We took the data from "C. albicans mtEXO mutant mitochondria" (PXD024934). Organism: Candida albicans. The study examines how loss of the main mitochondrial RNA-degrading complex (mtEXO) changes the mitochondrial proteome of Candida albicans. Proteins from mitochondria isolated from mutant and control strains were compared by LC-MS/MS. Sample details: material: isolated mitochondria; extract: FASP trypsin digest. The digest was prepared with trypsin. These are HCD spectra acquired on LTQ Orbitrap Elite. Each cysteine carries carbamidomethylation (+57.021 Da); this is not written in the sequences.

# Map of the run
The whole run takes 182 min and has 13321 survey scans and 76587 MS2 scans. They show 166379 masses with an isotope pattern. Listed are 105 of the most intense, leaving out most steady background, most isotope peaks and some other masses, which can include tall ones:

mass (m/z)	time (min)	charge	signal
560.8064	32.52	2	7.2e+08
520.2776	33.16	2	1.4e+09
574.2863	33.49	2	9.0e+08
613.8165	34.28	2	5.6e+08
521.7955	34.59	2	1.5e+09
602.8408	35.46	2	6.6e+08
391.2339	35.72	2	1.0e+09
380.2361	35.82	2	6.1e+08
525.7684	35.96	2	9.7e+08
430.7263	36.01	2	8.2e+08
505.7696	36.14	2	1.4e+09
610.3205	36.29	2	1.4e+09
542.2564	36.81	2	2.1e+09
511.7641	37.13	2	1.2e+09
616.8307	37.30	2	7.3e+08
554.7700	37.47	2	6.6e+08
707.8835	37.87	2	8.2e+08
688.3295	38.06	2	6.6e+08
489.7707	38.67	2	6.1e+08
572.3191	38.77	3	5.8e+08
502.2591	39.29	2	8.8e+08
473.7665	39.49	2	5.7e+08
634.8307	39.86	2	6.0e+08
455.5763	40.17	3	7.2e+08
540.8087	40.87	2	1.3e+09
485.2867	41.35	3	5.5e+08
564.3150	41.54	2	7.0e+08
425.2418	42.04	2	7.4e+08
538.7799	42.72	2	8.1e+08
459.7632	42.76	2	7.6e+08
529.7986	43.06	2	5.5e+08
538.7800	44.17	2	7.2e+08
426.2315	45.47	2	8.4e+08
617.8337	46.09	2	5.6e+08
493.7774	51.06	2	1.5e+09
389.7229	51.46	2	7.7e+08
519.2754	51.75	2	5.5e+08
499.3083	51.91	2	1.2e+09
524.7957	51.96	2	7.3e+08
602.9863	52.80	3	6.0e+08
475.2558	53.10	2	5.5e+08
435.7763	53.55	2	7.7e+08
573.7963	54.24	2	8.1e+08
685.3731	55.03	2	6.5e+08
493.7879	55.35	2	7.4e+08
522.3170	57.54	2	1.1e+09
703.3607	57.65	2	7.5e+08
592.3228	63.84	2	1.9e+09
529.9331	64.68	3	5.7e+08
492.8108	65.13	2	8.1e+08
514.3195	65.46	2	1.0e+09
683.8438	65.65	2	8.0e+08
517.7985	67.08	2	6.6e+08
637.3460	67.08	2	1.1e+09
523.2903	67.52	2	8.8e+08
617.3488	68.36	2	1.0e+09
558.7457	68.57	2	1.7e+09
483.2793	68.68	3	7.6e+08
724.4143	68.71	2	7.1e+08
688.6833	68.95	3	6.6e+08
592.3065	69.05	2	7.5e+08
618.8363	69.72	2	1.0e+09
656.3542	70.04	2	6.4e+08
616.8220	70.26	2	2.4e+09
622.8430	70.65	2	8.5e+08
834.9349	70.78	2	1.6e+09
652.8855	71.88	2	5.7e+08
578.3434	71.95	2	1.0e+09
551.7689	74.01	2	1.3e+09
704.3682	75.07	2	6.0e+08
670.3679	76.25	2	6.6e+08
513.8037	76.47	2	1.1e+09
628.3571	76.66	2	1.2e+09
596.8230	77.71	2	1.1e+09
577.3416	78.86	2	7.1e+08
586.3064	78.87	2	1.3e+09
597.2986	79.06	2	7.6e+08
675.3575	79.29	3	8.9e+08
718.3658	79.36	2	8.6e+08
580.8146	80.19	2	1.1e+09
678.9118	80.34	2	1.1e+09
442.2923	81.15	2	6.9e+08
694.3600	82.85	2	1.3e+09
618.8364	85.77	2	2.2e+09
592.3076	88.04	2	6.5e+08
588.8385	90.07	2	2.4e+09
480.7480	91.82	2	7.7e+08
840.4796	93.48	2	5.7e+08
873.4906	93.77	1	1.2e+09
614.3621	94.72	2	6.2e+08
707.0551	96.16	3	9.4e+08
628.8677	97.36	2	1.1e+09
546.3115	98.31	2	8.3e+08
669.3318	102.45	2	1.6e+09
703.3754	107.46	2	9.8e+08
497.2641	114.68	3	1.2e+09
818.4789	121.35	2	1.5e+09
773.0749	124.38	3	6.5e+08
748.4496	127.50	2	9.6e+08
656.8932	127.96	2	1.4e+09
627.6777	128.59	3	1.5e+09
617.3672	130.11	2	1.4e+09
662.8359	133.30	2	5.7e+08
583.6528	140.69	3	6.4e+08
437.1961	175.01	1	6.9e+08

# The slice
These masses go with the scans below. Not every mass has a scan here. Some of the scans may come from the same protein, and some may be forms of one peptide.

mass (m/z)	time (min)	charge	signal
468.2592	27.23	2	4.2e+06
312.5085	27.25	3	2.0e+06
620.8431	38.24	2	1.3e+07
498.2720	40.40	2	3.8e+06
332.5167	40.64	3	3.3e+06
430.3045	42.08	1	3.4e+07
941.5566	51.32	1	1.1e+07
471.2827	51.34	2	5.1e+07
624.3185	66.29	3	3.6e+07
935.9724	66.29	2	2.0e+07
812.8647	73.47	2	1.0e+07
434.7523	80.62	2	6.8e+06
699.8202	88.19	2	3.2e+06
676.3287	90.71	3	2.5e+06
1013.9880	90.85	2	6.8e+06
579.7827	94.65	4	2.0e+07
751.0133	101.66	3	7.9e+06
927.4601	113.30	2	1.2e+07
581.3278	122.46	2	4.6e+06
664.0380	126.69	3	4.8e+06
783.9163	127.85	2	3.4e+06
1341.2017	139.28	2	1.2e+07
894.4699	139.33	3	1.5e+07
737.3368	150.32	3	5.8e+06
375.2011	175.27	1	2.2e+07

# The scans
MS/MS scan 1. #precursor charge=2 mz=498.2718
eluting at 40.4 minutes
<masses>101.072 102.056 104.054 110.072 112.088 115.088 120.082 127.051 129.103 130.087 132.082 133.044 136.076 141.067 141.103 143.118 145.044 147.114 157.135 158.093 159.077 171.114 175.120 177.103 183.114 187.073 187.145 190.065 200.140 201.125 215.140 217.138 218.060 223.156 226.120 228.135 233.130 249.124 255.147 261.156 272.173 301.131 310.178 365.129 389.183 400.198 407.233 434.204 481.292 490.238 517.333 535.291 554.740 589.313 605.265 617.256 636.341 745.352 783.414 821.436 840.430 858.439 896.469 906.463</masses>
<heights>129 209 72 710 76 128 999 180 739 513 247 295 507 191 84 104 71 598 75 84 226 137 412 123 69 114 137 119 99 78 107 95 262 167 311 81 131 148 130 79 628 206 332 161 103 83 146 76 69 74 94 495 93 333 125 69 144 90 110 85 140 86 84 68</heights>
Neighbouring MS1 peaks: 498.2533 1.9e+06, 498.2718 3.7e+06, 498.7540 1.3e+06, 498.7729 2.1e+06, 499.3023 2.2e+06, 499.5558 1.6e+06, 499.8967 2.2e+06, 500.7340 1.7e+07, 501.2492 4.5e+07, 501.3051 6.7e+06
Suggested sequence: VAFRDPYK
P(correct): 0.99
Source protein: Large ribosomal subunit protein uL2 (RPL2, A0A1D8PF08)
Peak assignments: 147.114 = y1, 310.178 = y2, 407.233 = y3, 896.469 = y7, 171.114 = b2, 589.313 = b5, 129.103 = y1-18, 130.087 = y1-17, 143.118 = a2, 112.088 = imm. R-17, 120.082 = imm. F, 136.076 = imm. Y

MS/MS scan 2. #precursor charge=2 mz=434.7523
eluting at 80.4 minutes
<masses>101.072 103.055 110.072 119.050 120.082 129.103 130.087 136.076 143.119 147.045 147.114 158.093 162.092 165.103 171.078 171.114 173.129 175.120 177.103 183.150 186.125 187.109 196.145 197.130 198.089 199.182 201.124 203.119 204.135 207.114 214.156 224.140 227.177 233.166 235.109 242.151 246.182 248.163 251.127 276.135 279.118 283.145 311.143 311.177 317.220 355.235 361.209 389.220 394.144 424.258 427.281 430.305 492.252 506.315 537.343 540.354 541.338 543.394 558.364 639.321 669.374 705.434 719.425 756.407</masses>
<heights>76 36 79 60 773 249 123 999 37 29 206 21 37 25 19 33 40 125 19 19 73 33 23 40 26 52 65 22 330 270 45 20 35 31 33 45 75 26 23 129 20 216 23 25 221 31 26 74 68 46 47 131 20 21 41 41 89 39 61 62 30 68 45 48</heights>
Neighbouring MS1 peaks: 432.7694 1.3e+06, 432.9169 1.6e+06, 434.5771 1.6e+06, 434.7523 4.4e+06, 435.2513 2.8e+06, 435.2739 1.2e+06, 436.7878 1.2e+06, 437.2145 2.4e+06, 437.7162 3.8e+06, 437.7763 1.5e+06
Suggested sequence: YFQLLGK
P(correct): 0.99
Source protein: Calcium-binding protein NCS-1 (CAALFM_C108680CA, A0A1D8PEF8)
Peak assignments: 147.114 = y1, 204.135 = y2, 317.220 = y3, 430.305 = y4, 558.364 = y5, 705.434 = y6, 311.143 = b2, 129.103 = y1-18, 130.087 = y1-17, 186.125 = y2-18, 187.109 = y2-17, 541.338 = y5-17, 283.145 = a2, 143.119 = int. LG-28, 171.114 = int. LG, 199.182 = int. LL-28, 214.156 = int. QL-28, 227.177 = int. LL, 242.151 = int. QL, 276.135 = int. FQ, 355.235 = int. QLL, 389.220 = int. FQL, 101.072 = imm. Q, 120.082 = imm. F, 136.076 = imm. Y

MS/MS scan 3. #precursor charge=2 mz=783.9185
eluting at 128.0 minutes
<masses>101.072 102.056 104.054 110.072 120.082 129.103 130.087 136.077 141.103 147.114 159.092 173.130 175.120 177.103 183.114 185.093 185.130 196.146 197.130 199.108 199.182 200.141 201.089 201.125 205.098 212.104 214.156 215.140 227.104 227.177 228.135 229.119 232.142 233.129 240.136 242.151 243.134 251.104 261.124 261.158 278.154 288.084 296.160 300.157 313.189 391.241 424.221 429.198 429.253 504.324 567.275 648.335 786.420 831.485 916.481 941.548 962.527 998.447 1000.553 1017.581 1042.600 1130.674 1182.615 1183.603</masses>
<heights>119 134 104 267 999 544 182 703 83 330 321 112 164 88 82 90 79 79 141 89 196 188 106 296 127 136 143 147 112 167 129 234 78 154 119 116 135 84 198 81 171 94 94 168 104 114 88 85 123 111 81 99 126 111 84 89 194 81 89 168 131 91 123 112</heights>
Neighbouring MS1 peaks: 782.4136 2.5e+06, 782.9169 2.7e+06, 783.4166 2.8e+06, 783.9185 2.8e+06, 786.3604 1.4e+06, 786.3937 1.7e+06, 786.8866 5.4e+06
Suggested sequence: no confident match

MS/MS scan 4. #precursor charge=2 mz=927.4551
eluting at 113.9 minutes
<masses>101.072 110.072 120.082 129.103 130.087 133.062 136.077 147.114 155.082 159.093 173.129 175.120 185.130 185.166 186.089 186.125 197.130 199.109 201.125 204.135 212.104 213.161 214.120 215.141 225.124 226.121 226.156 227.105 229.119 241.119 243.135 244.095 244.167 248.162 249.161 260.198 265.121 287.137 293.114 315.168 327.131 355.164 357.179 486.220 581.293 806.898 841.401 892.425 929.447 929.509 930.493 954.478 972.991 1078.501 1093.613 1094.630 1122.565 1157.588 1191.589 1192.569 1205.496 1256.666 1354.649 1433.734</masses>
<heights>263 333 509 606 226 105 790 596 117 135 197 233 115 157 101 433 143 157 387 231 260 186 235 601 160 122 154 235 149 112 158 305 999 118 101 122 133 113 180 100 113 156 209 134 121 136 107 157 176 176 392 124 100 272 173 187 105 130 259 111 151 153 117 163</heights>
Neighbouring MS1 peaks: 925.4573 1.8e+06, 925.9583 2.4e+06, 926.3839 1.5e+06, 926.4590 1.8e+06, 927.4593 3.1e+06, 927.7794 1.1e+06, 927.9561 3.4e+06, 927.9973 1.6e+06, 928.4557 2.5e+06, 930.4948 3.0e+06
Suggested sequence: NVTGQYLWLDDSSDLK
P(correct): 0.99
Source protein: Uncharacterized protein (CAALFM_C203970WA, A0A1D8PH07)
Peak assignments: 147.114 = y1, 260.198 = y2, 892.425 = y8, 1078.501 = y9, 1191.589 = y10, 1354.649 = y11, 214.120 = b2, 315.168 = b3, 129.103 = y1-18, 130.087 = y1-17, 355.164 = b4-17, 186.125 = a2, 287.137 = int. TGQ, 101.072 = imm. Q, 136.077 = imm. Y, 159.093 = imm. W

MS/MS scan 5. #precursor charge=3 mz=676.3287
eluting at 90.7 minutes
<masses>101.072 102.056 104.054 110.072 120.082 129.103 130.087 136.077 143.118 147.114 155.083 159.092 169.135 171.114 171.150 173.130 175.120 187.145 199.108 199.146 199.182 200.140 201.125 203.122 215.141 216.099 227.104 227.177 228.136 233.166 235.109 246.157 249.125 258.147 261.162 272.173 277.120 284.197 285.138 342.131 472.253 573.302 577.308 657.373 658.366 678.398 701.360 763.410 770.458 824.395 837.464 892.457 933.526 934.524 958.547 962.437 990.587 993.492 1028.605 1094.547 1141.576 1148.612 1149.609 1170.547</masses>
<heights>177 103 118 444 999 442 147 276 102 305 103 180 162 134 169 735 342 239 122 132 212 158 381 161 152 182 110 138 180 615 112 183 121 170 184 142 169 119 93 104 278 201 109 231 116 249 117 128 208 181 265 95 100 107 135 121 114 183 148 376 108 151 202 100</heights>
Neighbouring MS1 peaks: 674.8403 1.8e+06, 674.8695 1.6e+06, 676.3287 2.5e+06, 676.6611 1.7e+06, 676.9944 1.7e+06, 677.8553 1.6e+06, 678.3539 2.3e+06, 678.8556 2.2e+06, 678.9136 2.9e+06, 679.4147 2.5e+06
Suggested sequence: MVGPMVELPEDQQTPEAR
P(correct): 0.90
Source protein: Calcium-binding protein NCS-1 (CAALFM_C108680CA, A0A1D8PEF8)
Peak assignments: 175.120 = y1, 246.157 = y2, 472.253 = y4, 573.302 = y5, 701.360 = y6, 1170.547 = y10, 203.122 = a2, 101.072 = imm. Q, 102.056 = imm. E, 104.054 = imm. M
Probable co-eluting peptide: TVTNYLNSLAPR/2 at m/z 674.87, with 201.125 = b2, 272.173 = y2, 657.373 = y6, 770.458 = y7, 933.526 = y8, 1148.612 = y10

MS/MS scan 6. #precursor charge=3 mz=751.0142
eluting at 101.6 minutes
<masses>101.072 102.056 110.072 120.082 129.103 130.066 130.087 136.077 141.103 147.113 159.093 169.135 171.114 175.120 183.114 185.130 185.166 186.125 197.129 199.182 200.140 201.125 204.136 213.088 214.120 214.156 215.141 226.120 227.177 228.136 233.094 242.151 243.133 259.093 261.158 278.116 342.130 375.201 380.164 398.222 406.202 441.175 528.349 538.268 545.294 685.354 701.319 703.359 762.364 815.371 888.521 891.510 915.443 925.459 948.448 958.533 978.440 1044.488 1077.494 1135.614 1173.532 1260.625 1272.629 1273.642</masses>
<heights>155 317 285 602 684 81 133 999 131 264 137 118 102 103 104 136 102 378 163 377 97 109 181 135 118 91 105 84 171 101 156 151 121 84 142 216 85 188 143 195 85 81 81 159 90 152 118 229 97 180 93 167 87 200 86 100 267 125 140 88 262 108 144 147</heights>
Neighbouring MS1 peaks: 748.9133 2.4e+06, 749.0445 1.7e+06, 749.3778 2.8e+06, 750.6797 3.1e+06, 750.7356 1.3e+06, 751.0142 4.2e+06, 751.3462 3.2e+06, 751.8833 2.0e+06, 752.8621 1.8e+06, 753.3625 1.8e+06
Suggested sequence: FIHFSAPDEEVYNYYNNK as its M+1 isotope
P(correct): 0.99
Source protein: Acyl-coenzyme A diphosphatase SCS3 (SCS3, A0A1D8PM16)
Peak assignments: 147.113 = y1, 375.201 = y3, 538.268 = y4, 701.319 = y5, 815.371 = y6, 978.440 = y7, 1077.494 = y8, 261.158 = b2, 398.222 = b3, 545.294 = b4, 703.359 = b6, 915.443 = b8, 1044.488 = b9, 1173.532 = b10, 129.103 = y1-18, 130.087 = y1-17, 685.354 = b6-18, 213.088 = int. PD, 259.093 = int. EE, 278.116 = int. YN, 342.130 = int. PDE, 102.056 = imm. E, 110.072 = imm. H, 120.082 = imm. F, 136.077 = imm. Y

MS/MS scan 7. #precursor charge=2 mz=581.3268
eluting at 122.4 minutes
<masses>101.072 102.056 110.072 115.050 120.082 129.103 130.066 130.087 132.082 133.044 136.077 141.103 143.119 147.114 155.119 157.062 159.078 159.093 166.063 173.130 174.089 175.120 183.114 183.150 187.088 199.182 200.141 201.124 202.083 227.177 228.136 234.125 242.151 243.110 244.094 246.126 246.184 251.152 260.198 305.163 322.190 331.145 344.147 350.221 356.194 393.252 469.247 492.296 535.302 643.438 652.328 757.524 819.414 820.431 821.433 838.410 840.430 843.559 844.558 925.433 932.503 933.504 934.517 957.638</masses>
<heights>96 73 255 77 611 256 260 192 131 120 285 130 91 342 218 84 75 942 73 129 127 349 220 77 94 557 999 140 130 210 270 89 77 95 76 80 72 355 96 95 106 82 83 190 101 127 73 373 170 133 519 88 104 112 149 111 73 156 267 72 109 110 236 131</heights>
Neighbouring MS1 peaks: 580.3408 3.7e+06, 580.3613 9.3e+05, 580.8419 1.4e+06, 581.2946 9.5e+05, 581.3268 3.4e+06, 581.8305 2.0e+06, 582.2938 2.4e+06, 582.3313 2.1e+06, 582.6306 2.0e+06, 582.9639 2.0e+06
Suggested sequence: NILNQWFVK
P(correct): 0.99
Source protein: Acyl-coenzyme A diphosphatase SCS3 (SCS3, A0A1D8PM16)
Peak assignments: 147.114 = y1, 246.184 = y2, 393.252 = y3, 821.433 = y6, 934.517 = y7, 228.136 = b2, 129.103 = y1-18, 130.087 = y1-17, 200.141 = a2, 356.194 = int. LNQ, 101.072 = imm. Q, 120.082 = imm. F, 159.093 = imm. W
Probable co-eluting peptide: LHVANLGDSWCGLFR/3 at m/z 582.29, with 175.120 = y1, 251.152 = b2, 322.190 = y2, 350.221 = b3, 492.296 = y4, 535.302 = b5, 652.328 = y5, 820.431 = b8, 838.410 = y6

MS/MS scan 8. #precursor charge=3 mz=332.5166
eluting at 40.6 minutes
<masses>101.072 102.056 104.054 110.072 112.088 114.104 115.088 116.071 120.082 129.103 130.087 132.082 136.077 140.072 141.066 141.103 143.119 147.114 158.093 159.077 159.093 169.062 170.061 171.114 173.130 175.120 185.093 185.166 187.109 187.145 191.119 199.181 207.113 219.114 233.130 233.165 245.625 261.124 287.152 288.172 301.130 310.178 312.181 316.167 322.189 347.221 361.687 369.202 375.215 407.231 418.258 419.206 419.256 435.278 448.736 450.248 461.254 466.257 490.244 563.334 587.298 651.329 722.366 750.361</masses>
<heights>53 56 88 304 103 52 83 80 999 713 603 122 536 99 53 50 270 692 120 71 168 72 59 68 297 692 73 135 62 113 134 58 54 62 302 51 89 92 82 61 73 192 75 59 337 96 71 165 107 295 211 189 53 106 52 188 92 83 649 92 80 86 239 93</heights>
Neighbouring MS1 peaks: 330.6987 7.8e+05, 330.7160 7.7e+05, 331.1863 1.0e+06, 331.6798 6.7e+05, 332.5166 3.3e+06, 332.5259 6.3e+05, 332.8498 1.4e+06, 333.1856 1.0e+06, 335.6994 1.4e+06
The same neutral mass as scan 1, at another charge and at about the same time. Shared peaks include scan 1's b2, y1, y2 and y3.
Suggested sequence: VAFRDPYK
P(correct): 0.98
Source protein: Large ribosomal subunit protein uL2 (RPL2, A0A1D8PF08)
Peak assignments: 147.114 = y1, 310.178 = y2, 407.231 = y3, 448.736 = y7(2+), 171.114 = b2, 129.103 = y1-18, 130.087 = y1-17, 143.119 = a2, 375.215 = int. AFR, 419.206 = int. FRD, 490.244 = int. AFRD, 112.088 = imm. R-17, 120.082 = imm. F, 136.077 = imm. Y

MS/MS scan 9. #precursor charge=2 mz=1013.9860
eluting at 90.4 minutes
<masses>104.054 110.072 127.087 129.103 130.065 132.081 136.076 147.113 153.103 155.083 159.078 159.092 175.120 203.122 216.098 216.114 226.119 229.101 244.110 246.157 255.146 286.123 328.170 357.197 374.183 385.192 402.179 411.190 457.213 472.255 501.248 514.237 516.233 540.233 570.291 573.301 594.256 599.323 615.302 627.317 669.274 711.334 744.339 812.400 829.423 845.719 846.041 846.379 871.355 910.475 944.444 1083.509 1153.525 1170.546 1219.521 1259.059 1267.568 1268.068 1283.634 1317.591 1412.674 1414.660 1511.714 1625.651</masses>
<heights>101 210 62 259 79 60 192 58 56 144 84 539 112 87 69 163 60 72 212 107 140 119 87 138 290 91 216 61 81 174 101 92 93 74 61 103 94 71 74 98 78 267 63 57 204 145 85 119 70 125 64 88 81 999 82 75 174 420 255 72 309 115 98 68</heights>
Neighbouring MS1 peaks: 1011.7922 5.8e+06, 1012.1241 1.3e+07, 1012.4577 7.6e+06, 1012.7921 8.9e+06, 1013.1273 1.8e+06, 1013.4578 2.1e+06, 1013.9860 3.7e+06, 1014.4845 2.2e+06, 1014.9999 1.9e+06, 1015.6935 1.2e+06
The same neutral mass as scan 5, in a different charge state and at about the same time. Recurring here: that scan's y1, y2, y4, y5 and y10.
Suggested sequence: MVGPMVELPEDQQTPEAR
P(correct): 0.99
Source protein: Calcium-binding protein NCS-1 (CAALFM_C108680CA, A0A1D8PEF8)
Peak assignments: 175.120 = y1, 246.157 = y2, 472.255 = y4, 573.301 = y5, 829.423 = y7, 944.444 = y8, 1170.546 = y10, 1283.634 = y11, 1412.674 = y12, 385.192 = b4, 516.233 = b5, 615.302 = b6, 744.339 = b7, 812.400 = y7-17, 1153.525 = y10-17, 203.122 = a2, 357.197 = a4, 286.123 = int. GPM, 328.170 = int. PMV, 457.213 = int. PMVE, 104.054 = imm. M

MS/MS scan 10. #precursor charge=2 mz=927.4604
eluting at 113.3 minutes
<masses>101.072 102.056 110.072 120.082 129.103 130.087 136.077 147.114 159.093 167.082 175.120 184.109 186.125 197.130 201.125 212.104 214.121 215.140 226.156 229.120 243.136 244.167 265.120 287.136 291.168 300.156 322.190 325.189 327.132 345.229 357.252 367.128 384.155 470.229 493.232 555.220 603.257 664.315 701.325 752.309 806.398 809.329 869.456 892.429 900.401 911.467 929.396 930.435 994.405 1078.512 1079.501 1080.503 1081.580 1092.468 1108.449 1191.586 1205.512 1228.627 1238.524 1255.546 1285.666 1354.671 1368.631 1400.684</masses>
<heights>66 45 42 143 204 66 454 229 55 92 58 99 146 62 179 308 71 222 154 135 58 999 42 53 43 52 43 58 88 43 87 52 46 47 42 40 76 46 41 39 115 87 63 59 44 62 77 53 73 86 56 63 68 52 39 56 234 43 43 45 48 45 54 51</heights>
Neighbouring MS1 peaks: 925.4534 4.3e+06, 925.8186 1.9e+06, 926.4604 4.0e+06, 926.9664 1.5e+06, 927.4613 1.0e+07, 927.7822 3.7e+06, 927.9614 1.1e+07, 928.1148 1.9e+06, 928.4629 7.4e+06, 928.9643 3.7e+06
The same precursor as scan 4. Shared peaks include that scan's b2, y1, y8, y9, y10 and y11.
Suggested sequence: NVTGQYLWLDDSSDLK
P(correct): 0.90
Source protein: Uncharacterized protein (CAALFM_C203970WA, A0A1D8PH07)
Peak assignments: 147.114 = y1, 664.315 = y6, 892.429 = y8, 1078.512 = y9, 1191.586 = y10, 1354.671 = y11, 214.121 = b2, 129.103 = y1-18, 130.087 = y1-17, 186.125 = a2, 287.136 = int. TGQ, 101.072 = imm. Q, 136.077 = imm. Y, 159.093 = imm. W

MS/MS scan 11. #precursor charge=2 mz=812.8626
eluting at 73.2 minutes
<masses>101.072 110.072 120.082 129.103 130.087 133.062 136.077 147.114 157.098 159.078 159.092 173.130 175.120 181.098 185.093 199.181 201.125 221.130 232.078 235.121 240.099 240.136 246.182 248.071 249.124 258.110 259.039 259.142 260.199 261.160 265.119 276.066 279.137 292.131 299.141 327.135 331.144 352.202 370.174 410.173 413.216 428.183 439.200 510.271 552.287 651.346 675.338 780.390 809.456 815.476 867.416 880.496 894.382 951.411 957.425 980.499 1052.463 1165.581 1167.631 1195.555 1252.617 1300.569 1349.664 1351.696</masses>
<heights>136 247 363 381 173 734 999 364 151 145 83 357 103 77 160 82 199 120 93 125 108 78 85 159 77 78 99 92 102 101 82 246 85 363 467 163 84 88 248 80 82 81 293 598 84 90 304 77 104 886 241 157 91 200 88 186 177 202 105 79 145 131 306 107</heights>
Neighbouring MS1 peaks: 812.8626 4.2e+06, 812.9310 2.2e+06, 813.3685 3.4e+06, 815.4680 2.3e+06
Suggested sequence: DCPSGQLSEEEFVK
P(correct): 0.99
Source protein: Calcium-binding protein NCS-1 (CAALFM_C108680CA, A0A1D8PEF8)
Peak assignments: 147.114 = y1, 246.182 = y2, 780.390 = y6, 867.416 = y7, 980.499 = y8, 1165.581 = y10, 1252.617 = y11, 1349.664 = y12, 675.338 = y12(2+), 276.066 = b2, 129.103 = y1-18, 130.087 = y1-17, 248.071 = a2, 370.174 = int. PSGQ, 101.072 = imm. Q, 120.082 = imm. F

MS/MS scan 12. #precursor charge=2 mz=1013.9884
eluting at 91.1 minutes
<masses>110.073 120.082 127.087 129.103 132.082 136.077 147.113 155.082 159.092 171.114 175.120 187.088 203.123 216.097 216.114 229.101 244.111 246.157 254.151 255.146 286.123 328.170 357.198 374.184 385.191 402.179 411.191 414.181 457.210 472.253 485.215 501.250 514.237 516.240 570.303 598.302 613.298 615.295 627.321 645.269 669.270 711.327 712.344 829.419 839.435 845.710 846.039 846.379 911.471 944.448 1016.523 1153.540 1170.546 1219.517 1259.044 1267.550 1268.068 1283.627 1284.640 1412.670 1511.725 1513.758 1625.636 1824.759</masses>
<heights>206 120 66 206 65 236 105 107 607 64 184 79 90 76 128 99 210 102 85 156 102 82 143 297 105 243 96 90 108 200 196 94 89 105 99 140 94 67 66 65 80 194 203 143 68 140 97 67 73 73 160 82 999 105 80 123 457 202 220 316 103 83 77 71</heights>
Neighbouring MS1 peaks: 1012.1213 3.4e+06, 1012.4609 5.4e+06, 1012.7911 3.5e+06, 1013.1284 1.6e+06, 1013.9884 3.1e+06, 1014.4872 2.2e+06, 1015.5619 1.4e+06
Same neutral mass as scan 5, at another charge and at about the same time. Shared peaks include scan 5's y1, y2, y4 and y10.
Suggested sequence: MVGPMVELPEDQQTPEAR
P(correct): 0.99
Source protein: Calcium-binding protein NCS-1 (CAALFM_C108680CA, A0A1D8PEF8)
Peak assignments: 175.120 = y1, 246.157 = y2, 472.253 = y4, 829.419 = y7, 944.448 = y8, 1170.546 = y10, 1283.627 = y11, 1412.670 = y12, 1511.725 = y13, 385.191 = b4, 203.123 = a2, 357.198 = a4, 254.151 = int. VGP, 286.123 = int. GPM, 328.170 = int. PMV, 457.210 = int. PMVE, 1284.640 = y11 iso1

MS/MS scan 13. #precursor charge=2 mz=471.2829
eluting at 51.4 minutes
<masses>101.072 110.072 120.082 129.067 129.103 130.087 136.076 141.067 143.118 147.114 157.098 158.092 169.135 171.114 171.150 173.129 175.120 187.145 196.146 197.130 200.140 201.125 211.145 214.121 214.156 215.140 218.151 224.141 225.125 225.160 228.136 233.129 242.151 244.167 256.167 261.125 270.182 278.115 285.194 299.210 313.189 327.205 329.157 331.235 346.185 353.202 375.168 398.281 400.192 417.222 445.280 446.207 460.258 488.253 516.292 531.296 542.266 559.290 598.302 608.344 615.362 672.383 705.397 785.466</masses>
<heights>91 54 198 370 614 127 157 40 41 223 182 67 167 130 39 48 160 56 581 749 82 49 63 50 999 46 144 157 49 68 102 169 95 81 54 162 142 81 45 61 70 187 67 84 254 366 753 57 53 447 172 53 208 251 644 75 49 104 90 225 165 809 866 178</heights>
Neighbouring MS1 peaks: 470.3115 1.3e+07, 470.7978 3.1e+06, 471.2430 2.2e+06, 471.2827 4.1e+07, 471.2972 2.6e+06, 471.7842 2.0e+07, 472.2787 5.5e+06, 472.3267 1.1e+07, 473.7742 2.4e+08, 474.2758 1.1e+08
Suggested sequence: GVIGVVAGGGR
P(correct): 0.99
Source protein: Large ribosomal subunit protein uL2 (RPL2, A0A1D8PF08)
Peak assignments: 175.120 = y1, 346.185 = y4, 417.222 = y5, 516.292 = y6, 615.362 = y7, 672.383 = y8, 785.466 = y9, 157.098 = b2, 270.182 = b3, 327.205 = b4, 158.092 = y1-17, 329.157 = y4-17, 400.192 = y5-17, 129.103 = a2, 299.210 = a4, 228.136 = int. VAG, 256.167 = int. GVV

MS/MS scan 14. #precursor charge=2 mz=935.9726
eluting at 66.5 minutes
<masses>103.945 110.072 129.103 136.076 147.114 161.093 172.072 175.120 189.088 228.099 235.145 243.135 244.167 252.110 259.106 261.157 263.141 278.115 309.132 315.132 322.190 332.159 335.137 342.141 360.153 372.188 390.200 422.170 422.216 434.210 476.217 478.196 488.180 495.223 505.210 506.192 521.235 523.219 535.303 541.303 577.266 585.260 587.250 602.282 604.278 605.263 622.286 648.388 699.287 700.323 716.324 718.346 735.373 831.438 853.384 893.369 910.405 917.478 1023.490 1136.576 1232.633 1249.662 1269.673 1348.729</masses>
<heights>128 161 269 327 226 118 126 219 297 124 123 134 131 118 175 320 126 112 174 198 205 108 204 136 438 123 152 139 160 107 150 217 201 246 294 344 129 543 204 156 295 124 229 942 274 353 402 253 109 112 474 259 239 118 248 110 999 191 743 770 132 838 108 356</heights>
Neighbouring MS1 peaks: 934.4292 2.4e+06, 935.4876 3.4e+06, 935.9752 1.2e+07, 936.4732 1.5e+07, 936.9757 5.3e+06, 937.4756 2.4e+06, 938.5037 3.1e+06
Suggested sequence: TSGNYVIIIGHNPDENK
P(correct): 0.99
Source protein: Large ribosomal subunit protein uL2 (RPL2, A0A1D8PF08)
Peak assignments: 147.114 = y1, 261.157 = y2, 390.200 = y3, 602.282 = y5, 716.324 = y6, 853.384 = y7, 910.405 = y8, 1023.490 = y9, 1136.576 = y10, 1249.662 = y11, 1348.729 = y12, 189.088 = b2, 360.153 = b4, 523.219 = b5, 622.286 = b6, 735.373 = b7, 1269.673 = b12, 129.103 = y1-18, 372.188 = y3-18, 585.260 = y5-17, 1232.633 = y11-17, 228.099 = b3-18, 342.141 = b4-18, 505.210 = b5-18, 506.192 = b5-17, 604.278 = b6-18, 605.263 = b6-17, 718.346 = b7-17, 161.093 = a2, 332.159 = a4, 495.223 = a5, 172.072 = int. GN, 235.145 = int. YV-28, 252.110 = int. HN, 259.106 = int. SGN, 263.141 = int. YV, 278.115 = int. NY, 309.132 = int. GHN, 335.137 = int. GNY, 422.170 = int. SGNY, 422.216 = int. IGHN, 110.072 = imm. H, 136.076 = imm. Y

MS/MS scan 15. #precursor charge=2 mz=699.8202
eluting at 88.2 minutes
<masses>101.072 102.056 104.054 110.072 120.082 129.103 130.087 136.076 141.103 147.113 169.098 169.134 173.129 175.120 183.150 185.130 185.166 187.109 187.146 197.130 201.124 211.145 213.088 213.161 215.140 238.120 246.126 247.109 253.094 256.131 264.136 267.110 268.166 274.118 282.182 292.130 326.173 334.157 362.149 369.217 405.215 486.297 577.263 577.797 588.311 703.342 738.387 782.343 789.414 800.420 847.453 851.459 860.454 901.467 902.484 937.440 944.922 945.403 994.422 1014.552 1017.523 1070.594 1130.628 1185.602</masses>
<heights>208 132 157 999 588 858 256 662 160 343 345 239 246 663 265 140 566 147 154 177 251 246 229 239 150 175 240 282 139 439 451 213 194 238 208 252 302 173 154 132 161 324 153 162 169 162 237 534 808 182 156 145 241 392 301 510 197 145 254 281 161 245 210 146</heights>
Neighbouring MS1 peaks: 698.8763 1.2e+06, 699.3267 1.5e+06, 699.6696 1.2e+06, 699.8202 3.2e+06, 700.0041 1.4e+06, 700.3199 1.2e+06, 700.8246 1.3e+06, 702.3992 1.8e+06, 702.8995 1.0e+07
Suggested sequence: QYLPDPMEYDK
P(correct): 0.90
Source protein: Uncharacterized protein (CAALFM_C203970WA, A0A1D8PH07)
Peak assignments: 147.113 = y1, 782.343 = y6, 994.422 = y8, 292.130 = b2, 405.215 = b3, 129.103 = y1-18, 130.087 = y1-17, 274.118 = b2-18, 101.072 = a1, 264.136 = a2, 102.056 = imm. E, 104.054 = imm. M, 136.076 = imm. Y

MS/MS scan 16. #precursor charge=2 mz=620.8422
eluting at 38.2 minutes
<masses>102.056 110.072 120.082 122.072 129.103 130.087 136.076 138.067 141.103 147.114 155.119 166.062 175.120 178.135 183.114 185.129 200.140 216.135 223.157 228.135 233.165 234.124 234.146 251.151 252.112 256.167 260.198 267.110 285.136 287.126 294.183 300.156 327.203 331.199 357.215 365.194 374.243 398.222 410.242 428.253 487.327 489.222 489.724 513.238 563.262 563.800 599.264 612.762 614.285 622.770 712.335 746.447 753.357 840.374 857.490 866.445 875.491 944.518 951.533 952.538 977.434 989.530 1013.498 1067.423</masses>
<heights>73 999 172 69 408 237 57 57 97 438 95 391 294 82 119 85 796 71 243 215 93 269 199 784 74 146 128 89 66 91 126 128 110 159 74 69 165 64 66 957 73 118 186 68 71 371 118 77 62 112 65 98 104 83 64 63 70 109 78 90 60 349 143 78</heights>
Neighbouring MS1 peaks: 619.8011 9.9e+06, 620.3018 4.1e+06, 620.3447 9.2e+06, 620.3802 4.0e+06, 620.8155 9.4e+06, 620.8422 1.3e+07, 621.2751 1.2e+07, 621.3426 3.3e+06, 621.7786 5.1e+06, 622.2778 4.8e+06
Suggested sequence: LHNETSAINLK as its M+1 isotope
P(correct): 0.99
Source protein: Uncharacterized protein (CAALFM_C203970WA, A0A1D8PH07)
Peak assignments: 147.114 = y1, 260.198 = y2, 374.243 = y3, 487.327 = y4, 746.447 = y7, 875.491 = y8, 989.530 = y9, 563.800 = y10(2+), 251.151 = b2, 365.194 = b3, 753.357 = b7, 866.445 = b8, 129.103 = y1-18, 130.087 = y1-17, 357.215 = y3-17, 223.157 = a2, 102.056 = imm. E, 110.072 = imm. H

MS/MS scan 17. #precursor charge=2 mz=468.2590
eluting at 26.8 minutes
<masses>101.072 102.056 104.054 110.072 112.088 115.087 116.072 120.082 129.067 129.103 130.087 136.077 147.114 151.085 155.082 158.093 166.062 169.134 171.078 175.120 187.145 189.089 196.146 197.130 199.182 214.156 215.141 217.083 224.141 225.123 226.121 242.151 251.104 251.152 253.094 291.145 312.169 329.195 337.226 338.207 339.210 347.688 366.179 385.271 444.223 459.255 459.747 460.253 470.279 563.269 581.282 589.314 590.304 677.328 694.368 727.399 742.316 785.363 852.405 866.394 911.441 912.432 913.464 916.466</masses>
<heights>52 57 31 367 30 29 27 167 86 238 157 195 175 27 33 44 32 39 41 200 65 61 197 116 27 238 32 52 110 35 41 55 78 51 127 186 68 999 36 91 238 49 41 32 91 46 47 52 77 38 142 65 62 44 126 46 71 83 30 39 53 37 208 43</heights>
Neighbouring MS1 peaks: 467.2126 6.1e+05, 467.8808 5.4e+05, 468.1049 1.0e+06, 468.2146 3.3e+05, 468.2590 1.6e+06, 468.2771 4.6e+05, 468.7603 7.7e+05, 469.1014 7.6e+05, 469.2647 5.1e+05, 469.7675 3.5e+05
Suggested sequence: QIIHDPGR
P(correct): 0.99
Source protein: Large ribosomal subunit protein uL2 (RPL2, A0A1D8PF08)
Peak assignments: 175.120 = y1, 329.195 = y3, 444.223 = y4, 581.282 = y5, 291.145 = y5(2+), 694.368 = y6, 347.688 = y6(2+), 242.151 = b2, 158.093 = y1-17, 312.169 = y3-17, 563.269 = y5-18, 224.141 = b2-18, 225.123 = b2-17, 337.226 = b3-18, 338.207 = b3-17, 589.314 = b5-18, 101.072 = a1, 214.156 = a2, 459.255 = p-18(2+), 459.747 = p-17(2+), 155.082 = int. PG, 251.152 = int. IH, 253.094 = int. HD, 366.179 = int. IHD, 110.072 = imm. H, 112.088 = imm. R-17

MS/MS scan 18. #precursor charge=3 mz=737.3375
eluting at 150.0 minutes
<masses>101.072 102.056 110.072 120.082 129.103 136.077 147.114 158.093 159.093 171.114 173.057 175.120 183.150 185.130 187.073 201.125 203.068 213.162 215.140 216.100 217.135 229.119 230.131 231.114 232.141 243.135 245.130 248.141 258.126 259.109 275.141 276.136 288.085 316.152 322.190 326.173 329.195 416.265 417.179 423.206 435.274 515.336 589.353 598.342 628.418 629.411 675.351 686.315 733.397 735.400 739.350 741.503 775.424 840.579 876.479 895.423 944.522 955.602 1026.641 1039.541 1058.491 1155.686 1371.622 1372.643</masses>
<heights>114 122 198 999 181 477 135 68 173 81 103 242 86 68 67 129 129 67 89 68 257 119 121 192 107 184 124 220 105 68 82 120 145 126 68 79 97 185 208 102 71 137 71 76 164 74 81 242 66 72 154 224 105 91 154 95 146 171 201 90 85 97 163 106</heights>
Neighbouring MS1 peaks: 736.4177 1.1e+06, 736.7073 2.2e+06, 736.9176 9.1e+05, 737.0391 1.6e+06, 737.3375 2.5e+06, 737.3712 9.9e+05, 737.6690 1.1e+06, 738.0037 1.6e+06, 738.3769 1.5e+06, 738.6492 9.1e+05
Suggested sequence: QFFPFGDPTDYCHYLFR
P(correct): 0.99
Source protein: Calcium-binding protein NCS-1 (CAALFM_C108680CA, A0A1D8PEF8)
Peak assignments: 175.120 = y1, 322.190 = y2, 435.274 = y3, 598.342 = y4, 735.400 = y5, 895.423 = y6, 1058.491 = y7, 1371.622 = y10, 686.315 = y10(2+), 276.136 = b2, 423.206 = b3, 158.093 = y1-17, 258.126 = b2-18, 259.109 = b2-17, 101.072 = a1, 248.141 = a2, 417.179 = int. PFGD, 110.072 = imm. H, 120.082 = imm. F, 136.077 = imm. Y
Probable co-eluting peptide: SDLEADVLLVAIGR/2 at m/z 735.92, with 203.068 = b2, 232.141 = y2, 316.152 = b3, 416.265 = y4, 515.336 = y5, 628.418 = y6, 741.503 = y7, 955.602 = y9, 1026.641 = y10, 1155.686 = y11

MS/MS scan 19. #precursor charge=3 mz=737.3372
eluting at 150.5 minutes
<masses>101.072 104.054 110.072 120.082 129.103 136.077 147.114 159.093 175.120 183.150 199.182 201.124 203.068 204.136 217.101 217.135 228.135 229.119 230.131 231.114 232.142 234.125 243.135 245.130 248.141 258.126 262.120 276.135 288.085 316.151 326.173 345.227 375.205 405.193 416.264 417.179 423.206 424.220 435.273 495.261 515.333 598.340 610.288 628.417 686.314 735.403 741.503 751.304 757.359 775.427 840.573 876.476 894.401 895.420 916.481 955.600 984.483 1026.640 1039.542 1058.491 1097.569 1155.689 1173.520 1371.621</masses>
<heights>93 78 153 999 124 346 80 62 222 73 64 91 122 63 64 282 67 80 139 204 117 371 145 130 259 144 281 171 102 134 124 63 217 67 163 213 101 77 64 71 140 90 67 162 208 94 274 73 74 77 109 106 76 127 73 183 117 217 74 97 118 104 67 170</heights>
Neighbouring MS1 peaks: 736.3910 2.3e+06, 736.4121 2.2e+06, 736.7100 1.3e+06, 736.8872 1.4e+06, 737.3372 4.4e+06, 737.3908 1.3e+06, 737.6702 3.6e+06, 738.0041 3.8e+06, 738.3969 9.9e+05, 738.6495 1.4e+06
Same precursor as scan 18. The peaks in common include scan 18's y1, y3, y4, y5, y6, y7, y10 and y10(2+).
Suggested sequence: QFFPFGDPTDYCHYLFR
P(correct): 0.99
Source protein: Calcium-binding protein NCS-1 (CAALFM_C108680CA, A0A1D8PEF8)
Peak assignments: 175.120 = y1, 435.273 = y3, 598.340 = y4, 735.403 = y5, 895.420 = y6, 1058.491 = y7, 1173.520 = y8, 1371.621 = y10, 686.314 = y10(2+), 894.401 = y14(2+), 276.135 = b2, 423.206 = b3, 258.126 = b2-18, 405.193 = b3-18, 101.072 = a1, 248.141 = a2, 417.179 = int. PFGD, 110.072 = imm. H, 120.082 = imm. F, 136.077 = imm. Y
Probable co-eluting peptide: SDLEADVLLVAIGR/2 at m/z 735.92, with 203.068 = b2, 232.142 = y2, 316.151 = b3, 345.227 = y3, 416.264 = y4, 515.333 = y5, 628.417 = y6, 741.503 = y7, 840.573 = y8, 955.600 = y9, 1026.640 = y10

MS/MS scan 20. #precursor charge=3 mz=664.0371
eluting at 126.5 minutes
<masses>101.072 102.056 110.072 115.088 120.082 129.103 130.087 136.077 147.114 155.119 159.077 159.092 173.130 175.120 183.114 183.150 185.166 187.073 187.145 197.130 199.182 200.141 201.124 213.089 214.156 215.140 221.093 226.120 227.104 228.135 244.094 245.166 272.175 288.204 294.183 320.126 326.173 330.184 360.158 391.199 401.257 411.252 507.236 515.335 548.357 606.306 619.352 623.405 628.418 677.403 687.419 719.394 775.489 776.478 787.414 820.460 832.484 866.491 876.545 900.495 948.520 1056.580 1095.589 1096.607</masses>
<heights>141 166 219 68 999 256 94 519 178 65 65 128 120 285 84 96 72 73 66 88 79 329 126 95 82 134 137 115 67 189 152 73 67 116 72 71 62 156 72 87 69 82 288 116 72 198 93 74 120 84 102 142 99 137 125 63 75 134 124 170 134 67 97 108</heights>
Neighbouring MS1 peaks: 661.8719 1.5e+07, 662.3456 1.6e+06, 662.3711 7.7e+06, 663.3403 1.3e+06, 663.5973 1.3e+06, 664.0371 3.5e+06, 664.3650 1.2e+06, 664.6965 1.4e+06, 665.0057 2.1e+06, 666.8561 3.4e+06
Suggested sequence: YGAPQNLGPIINELVVHR
P(correct): 0.90
Source protein: Uncharacterized protein (CAALFM_C405160CA, A0A1D8PM89)
Peak assignments: 175.120 = y1, 411.252 = y3, 623.405 = y5, 866.491 = y7, 221.093 = b2, 101.072 = imm. Q, 102.056 = imm. E, 110.072 = imm. H, 136.077 = imm. Y

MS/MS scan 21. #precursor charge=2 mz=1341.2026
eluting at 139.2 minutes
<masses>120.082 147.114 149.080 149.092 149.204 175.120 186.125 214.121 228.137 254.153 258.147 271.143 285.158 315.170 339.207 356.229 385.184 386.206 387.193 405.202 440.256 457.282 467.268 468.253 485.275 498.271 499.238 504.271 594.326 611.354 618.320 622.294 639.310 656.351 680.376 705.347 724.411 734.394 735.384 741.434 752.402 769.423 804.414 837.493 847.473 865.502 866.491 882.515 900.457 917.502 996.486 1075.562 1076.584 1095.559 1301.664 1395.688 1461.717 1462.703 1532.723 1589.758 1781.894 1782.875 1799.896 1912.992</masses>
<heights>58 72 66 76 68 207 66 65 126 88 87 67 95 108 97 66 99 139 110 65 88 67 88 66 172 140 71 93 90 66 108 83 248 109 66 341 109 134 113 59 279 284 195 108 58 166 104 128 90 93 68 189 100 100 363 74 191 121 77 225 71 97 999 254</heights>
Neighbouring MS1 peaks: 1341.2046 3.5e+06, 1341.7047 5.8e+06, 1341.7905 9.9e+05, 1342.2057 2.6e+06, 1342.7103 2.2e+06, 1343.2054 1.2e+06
Suggested sequence: ASLNVGNILPLGACPEGTIVSNVEEK
P(correct): 0.99
Source protein: Large ribosomal subunit protein uL2 (RPL2, A0A1D8PF08)
Peak assignments: 147.114 = y1, 405.202 = y3, 504.271 = y4, 618.320 = y5, 705.347 = y6, 804.414 = y7, 917.502 = y8, 1075.562 = y10, 1301.664 = y12, 1461.717 = y13, 1532.723 = y14, 1589.758 = y15, 1799.896 = y17, 900.457 = y17(2+), 1912.992 = y18, 386.206 = b4, 485.275 = b5, 769.423 = b8, 882.515 = b9, 258.147 = y2-18, 387.193 = y3-18, 1781.894 = y17-18, 1782.875 = y17-17, 254.153 = b3-18, 467.268 = b5-18, 468.253 = b5-17, 639.310 = b7-17, 752.402 = b8-17, 457.282 = a5, 741.434 = a8, 186.125 = int. NV-28, 214.121 = int. NV, 228.137 = int. LN, 271.143 = int. NVG, 285.158 = int. GNI, 315.170 = int. SLN, 339.207 = int. PLGA, 385.184 = int. NVGN, 499.238 = int. PLGAC

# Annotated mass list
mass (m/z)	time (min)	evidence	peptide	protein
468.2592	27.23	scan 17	QIIHDPGR	RPL2
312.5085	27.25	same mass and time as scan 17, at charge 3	QIIHDPGR	RPL2
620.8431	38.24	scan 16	LHNETSAINLK as its M+1 isotope	Uncharacterized protein (A0A1D8PH07)
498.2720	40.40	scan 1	VAFRDPYK	RPL2
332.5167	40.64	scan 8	VAFRDPYK	RPL2
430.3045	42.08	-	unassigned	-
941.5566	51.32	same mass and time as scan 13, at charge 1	GVIGVVAGGGR	RPL2
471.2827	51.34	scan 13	GVIGVVAGGGR	RPL2
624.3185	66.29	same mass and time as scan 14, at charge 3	TSGNYVIIIGHNPDENK	RPL2
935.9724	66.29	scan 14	TSGNYVIIIGHNPDENK	RPL2
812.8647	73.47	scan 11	DCPSGQLSEEEFVK	Calcium-binding protein NCS-1 (A0A1D8PEF8)
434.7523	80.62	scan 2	YFQLLGK	Calcium-binding protein NCS-1 (A0A1D8PEF8)
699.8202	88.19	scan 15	QYLPDPMEYDK	Uncharacterized protein (A0A1D8PH07)
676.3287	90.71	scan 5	MVGPMVELPEDQQTPEAR	Calcium-binding protein NCS-1 (A0A1D8PEF8)
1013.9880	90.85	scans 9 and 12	MVGPMVELPEDQQTPEAR	Calcium-binding protein NCS-1 (A0A1D8PEF8)
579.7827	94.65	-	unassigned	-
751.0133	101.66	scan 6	FIHFSAPDEEVYNYYNNK as its M+1 isotope	SCS3
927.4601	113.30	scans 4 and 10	NVTGQYLWLDDSSDLK	Uncharacterized protein (A0A1D8PH07)
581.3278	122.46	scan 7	NILNQWFVK	SCS3
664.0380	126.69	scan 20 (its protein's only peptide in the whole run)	YGAPQNLGPIINELVVHR	Uncharacterized protein (A0A1D8PM89) (rests on one peptide)
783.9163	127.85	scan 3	unassigned	-
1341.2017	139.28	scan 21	ASLNVGNILPLGACPEGTIVSNVEEK	RPL2
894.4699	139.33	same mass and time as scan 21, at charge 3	ASLNVGNILPLGACPEGTIVSNVEEK	RPL2
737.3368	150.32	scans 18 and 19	QFFPFGDPTDYCHYLFR	Calcium-binding protein NCS-1 (A0A1D8PEF8)
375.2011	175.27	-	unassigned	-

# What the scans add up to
- Scans 1, 8, 13, 14, 17 and 21: 5 peptides of Large ribosomal subunit protein uL2 (RPL2, A0A1D8PF08). These scans cover residues 47-54, 61-68, 94-119, 129-145 and 164-174 of its 254 residues.
- Scans 2, 5, 9, 11, 12, 18 and 19: 4 peptides of Calcium-binding protein NCS-1 (CAALFM_C108680CA, A0A1D8PEF8). These scans cover residues 37-50, 54-70, 131-148 and 152-158 of its 191 residues.
- Scans 4, 10, 15 and 16: 3 peptides of Uncharacterized protein (CAALFM_C203970WA, A0A1D8PH07). These scans cover residues 103-113 and 187-213 of its 218 residues.
- Scans 6 and 7: 2 peptides of Acyl-coenzyme A diphosphatase SCS3 (SCS3, A0A1D8PM16). These scans cover residues 34-51 and 53-61 of its 320 residues.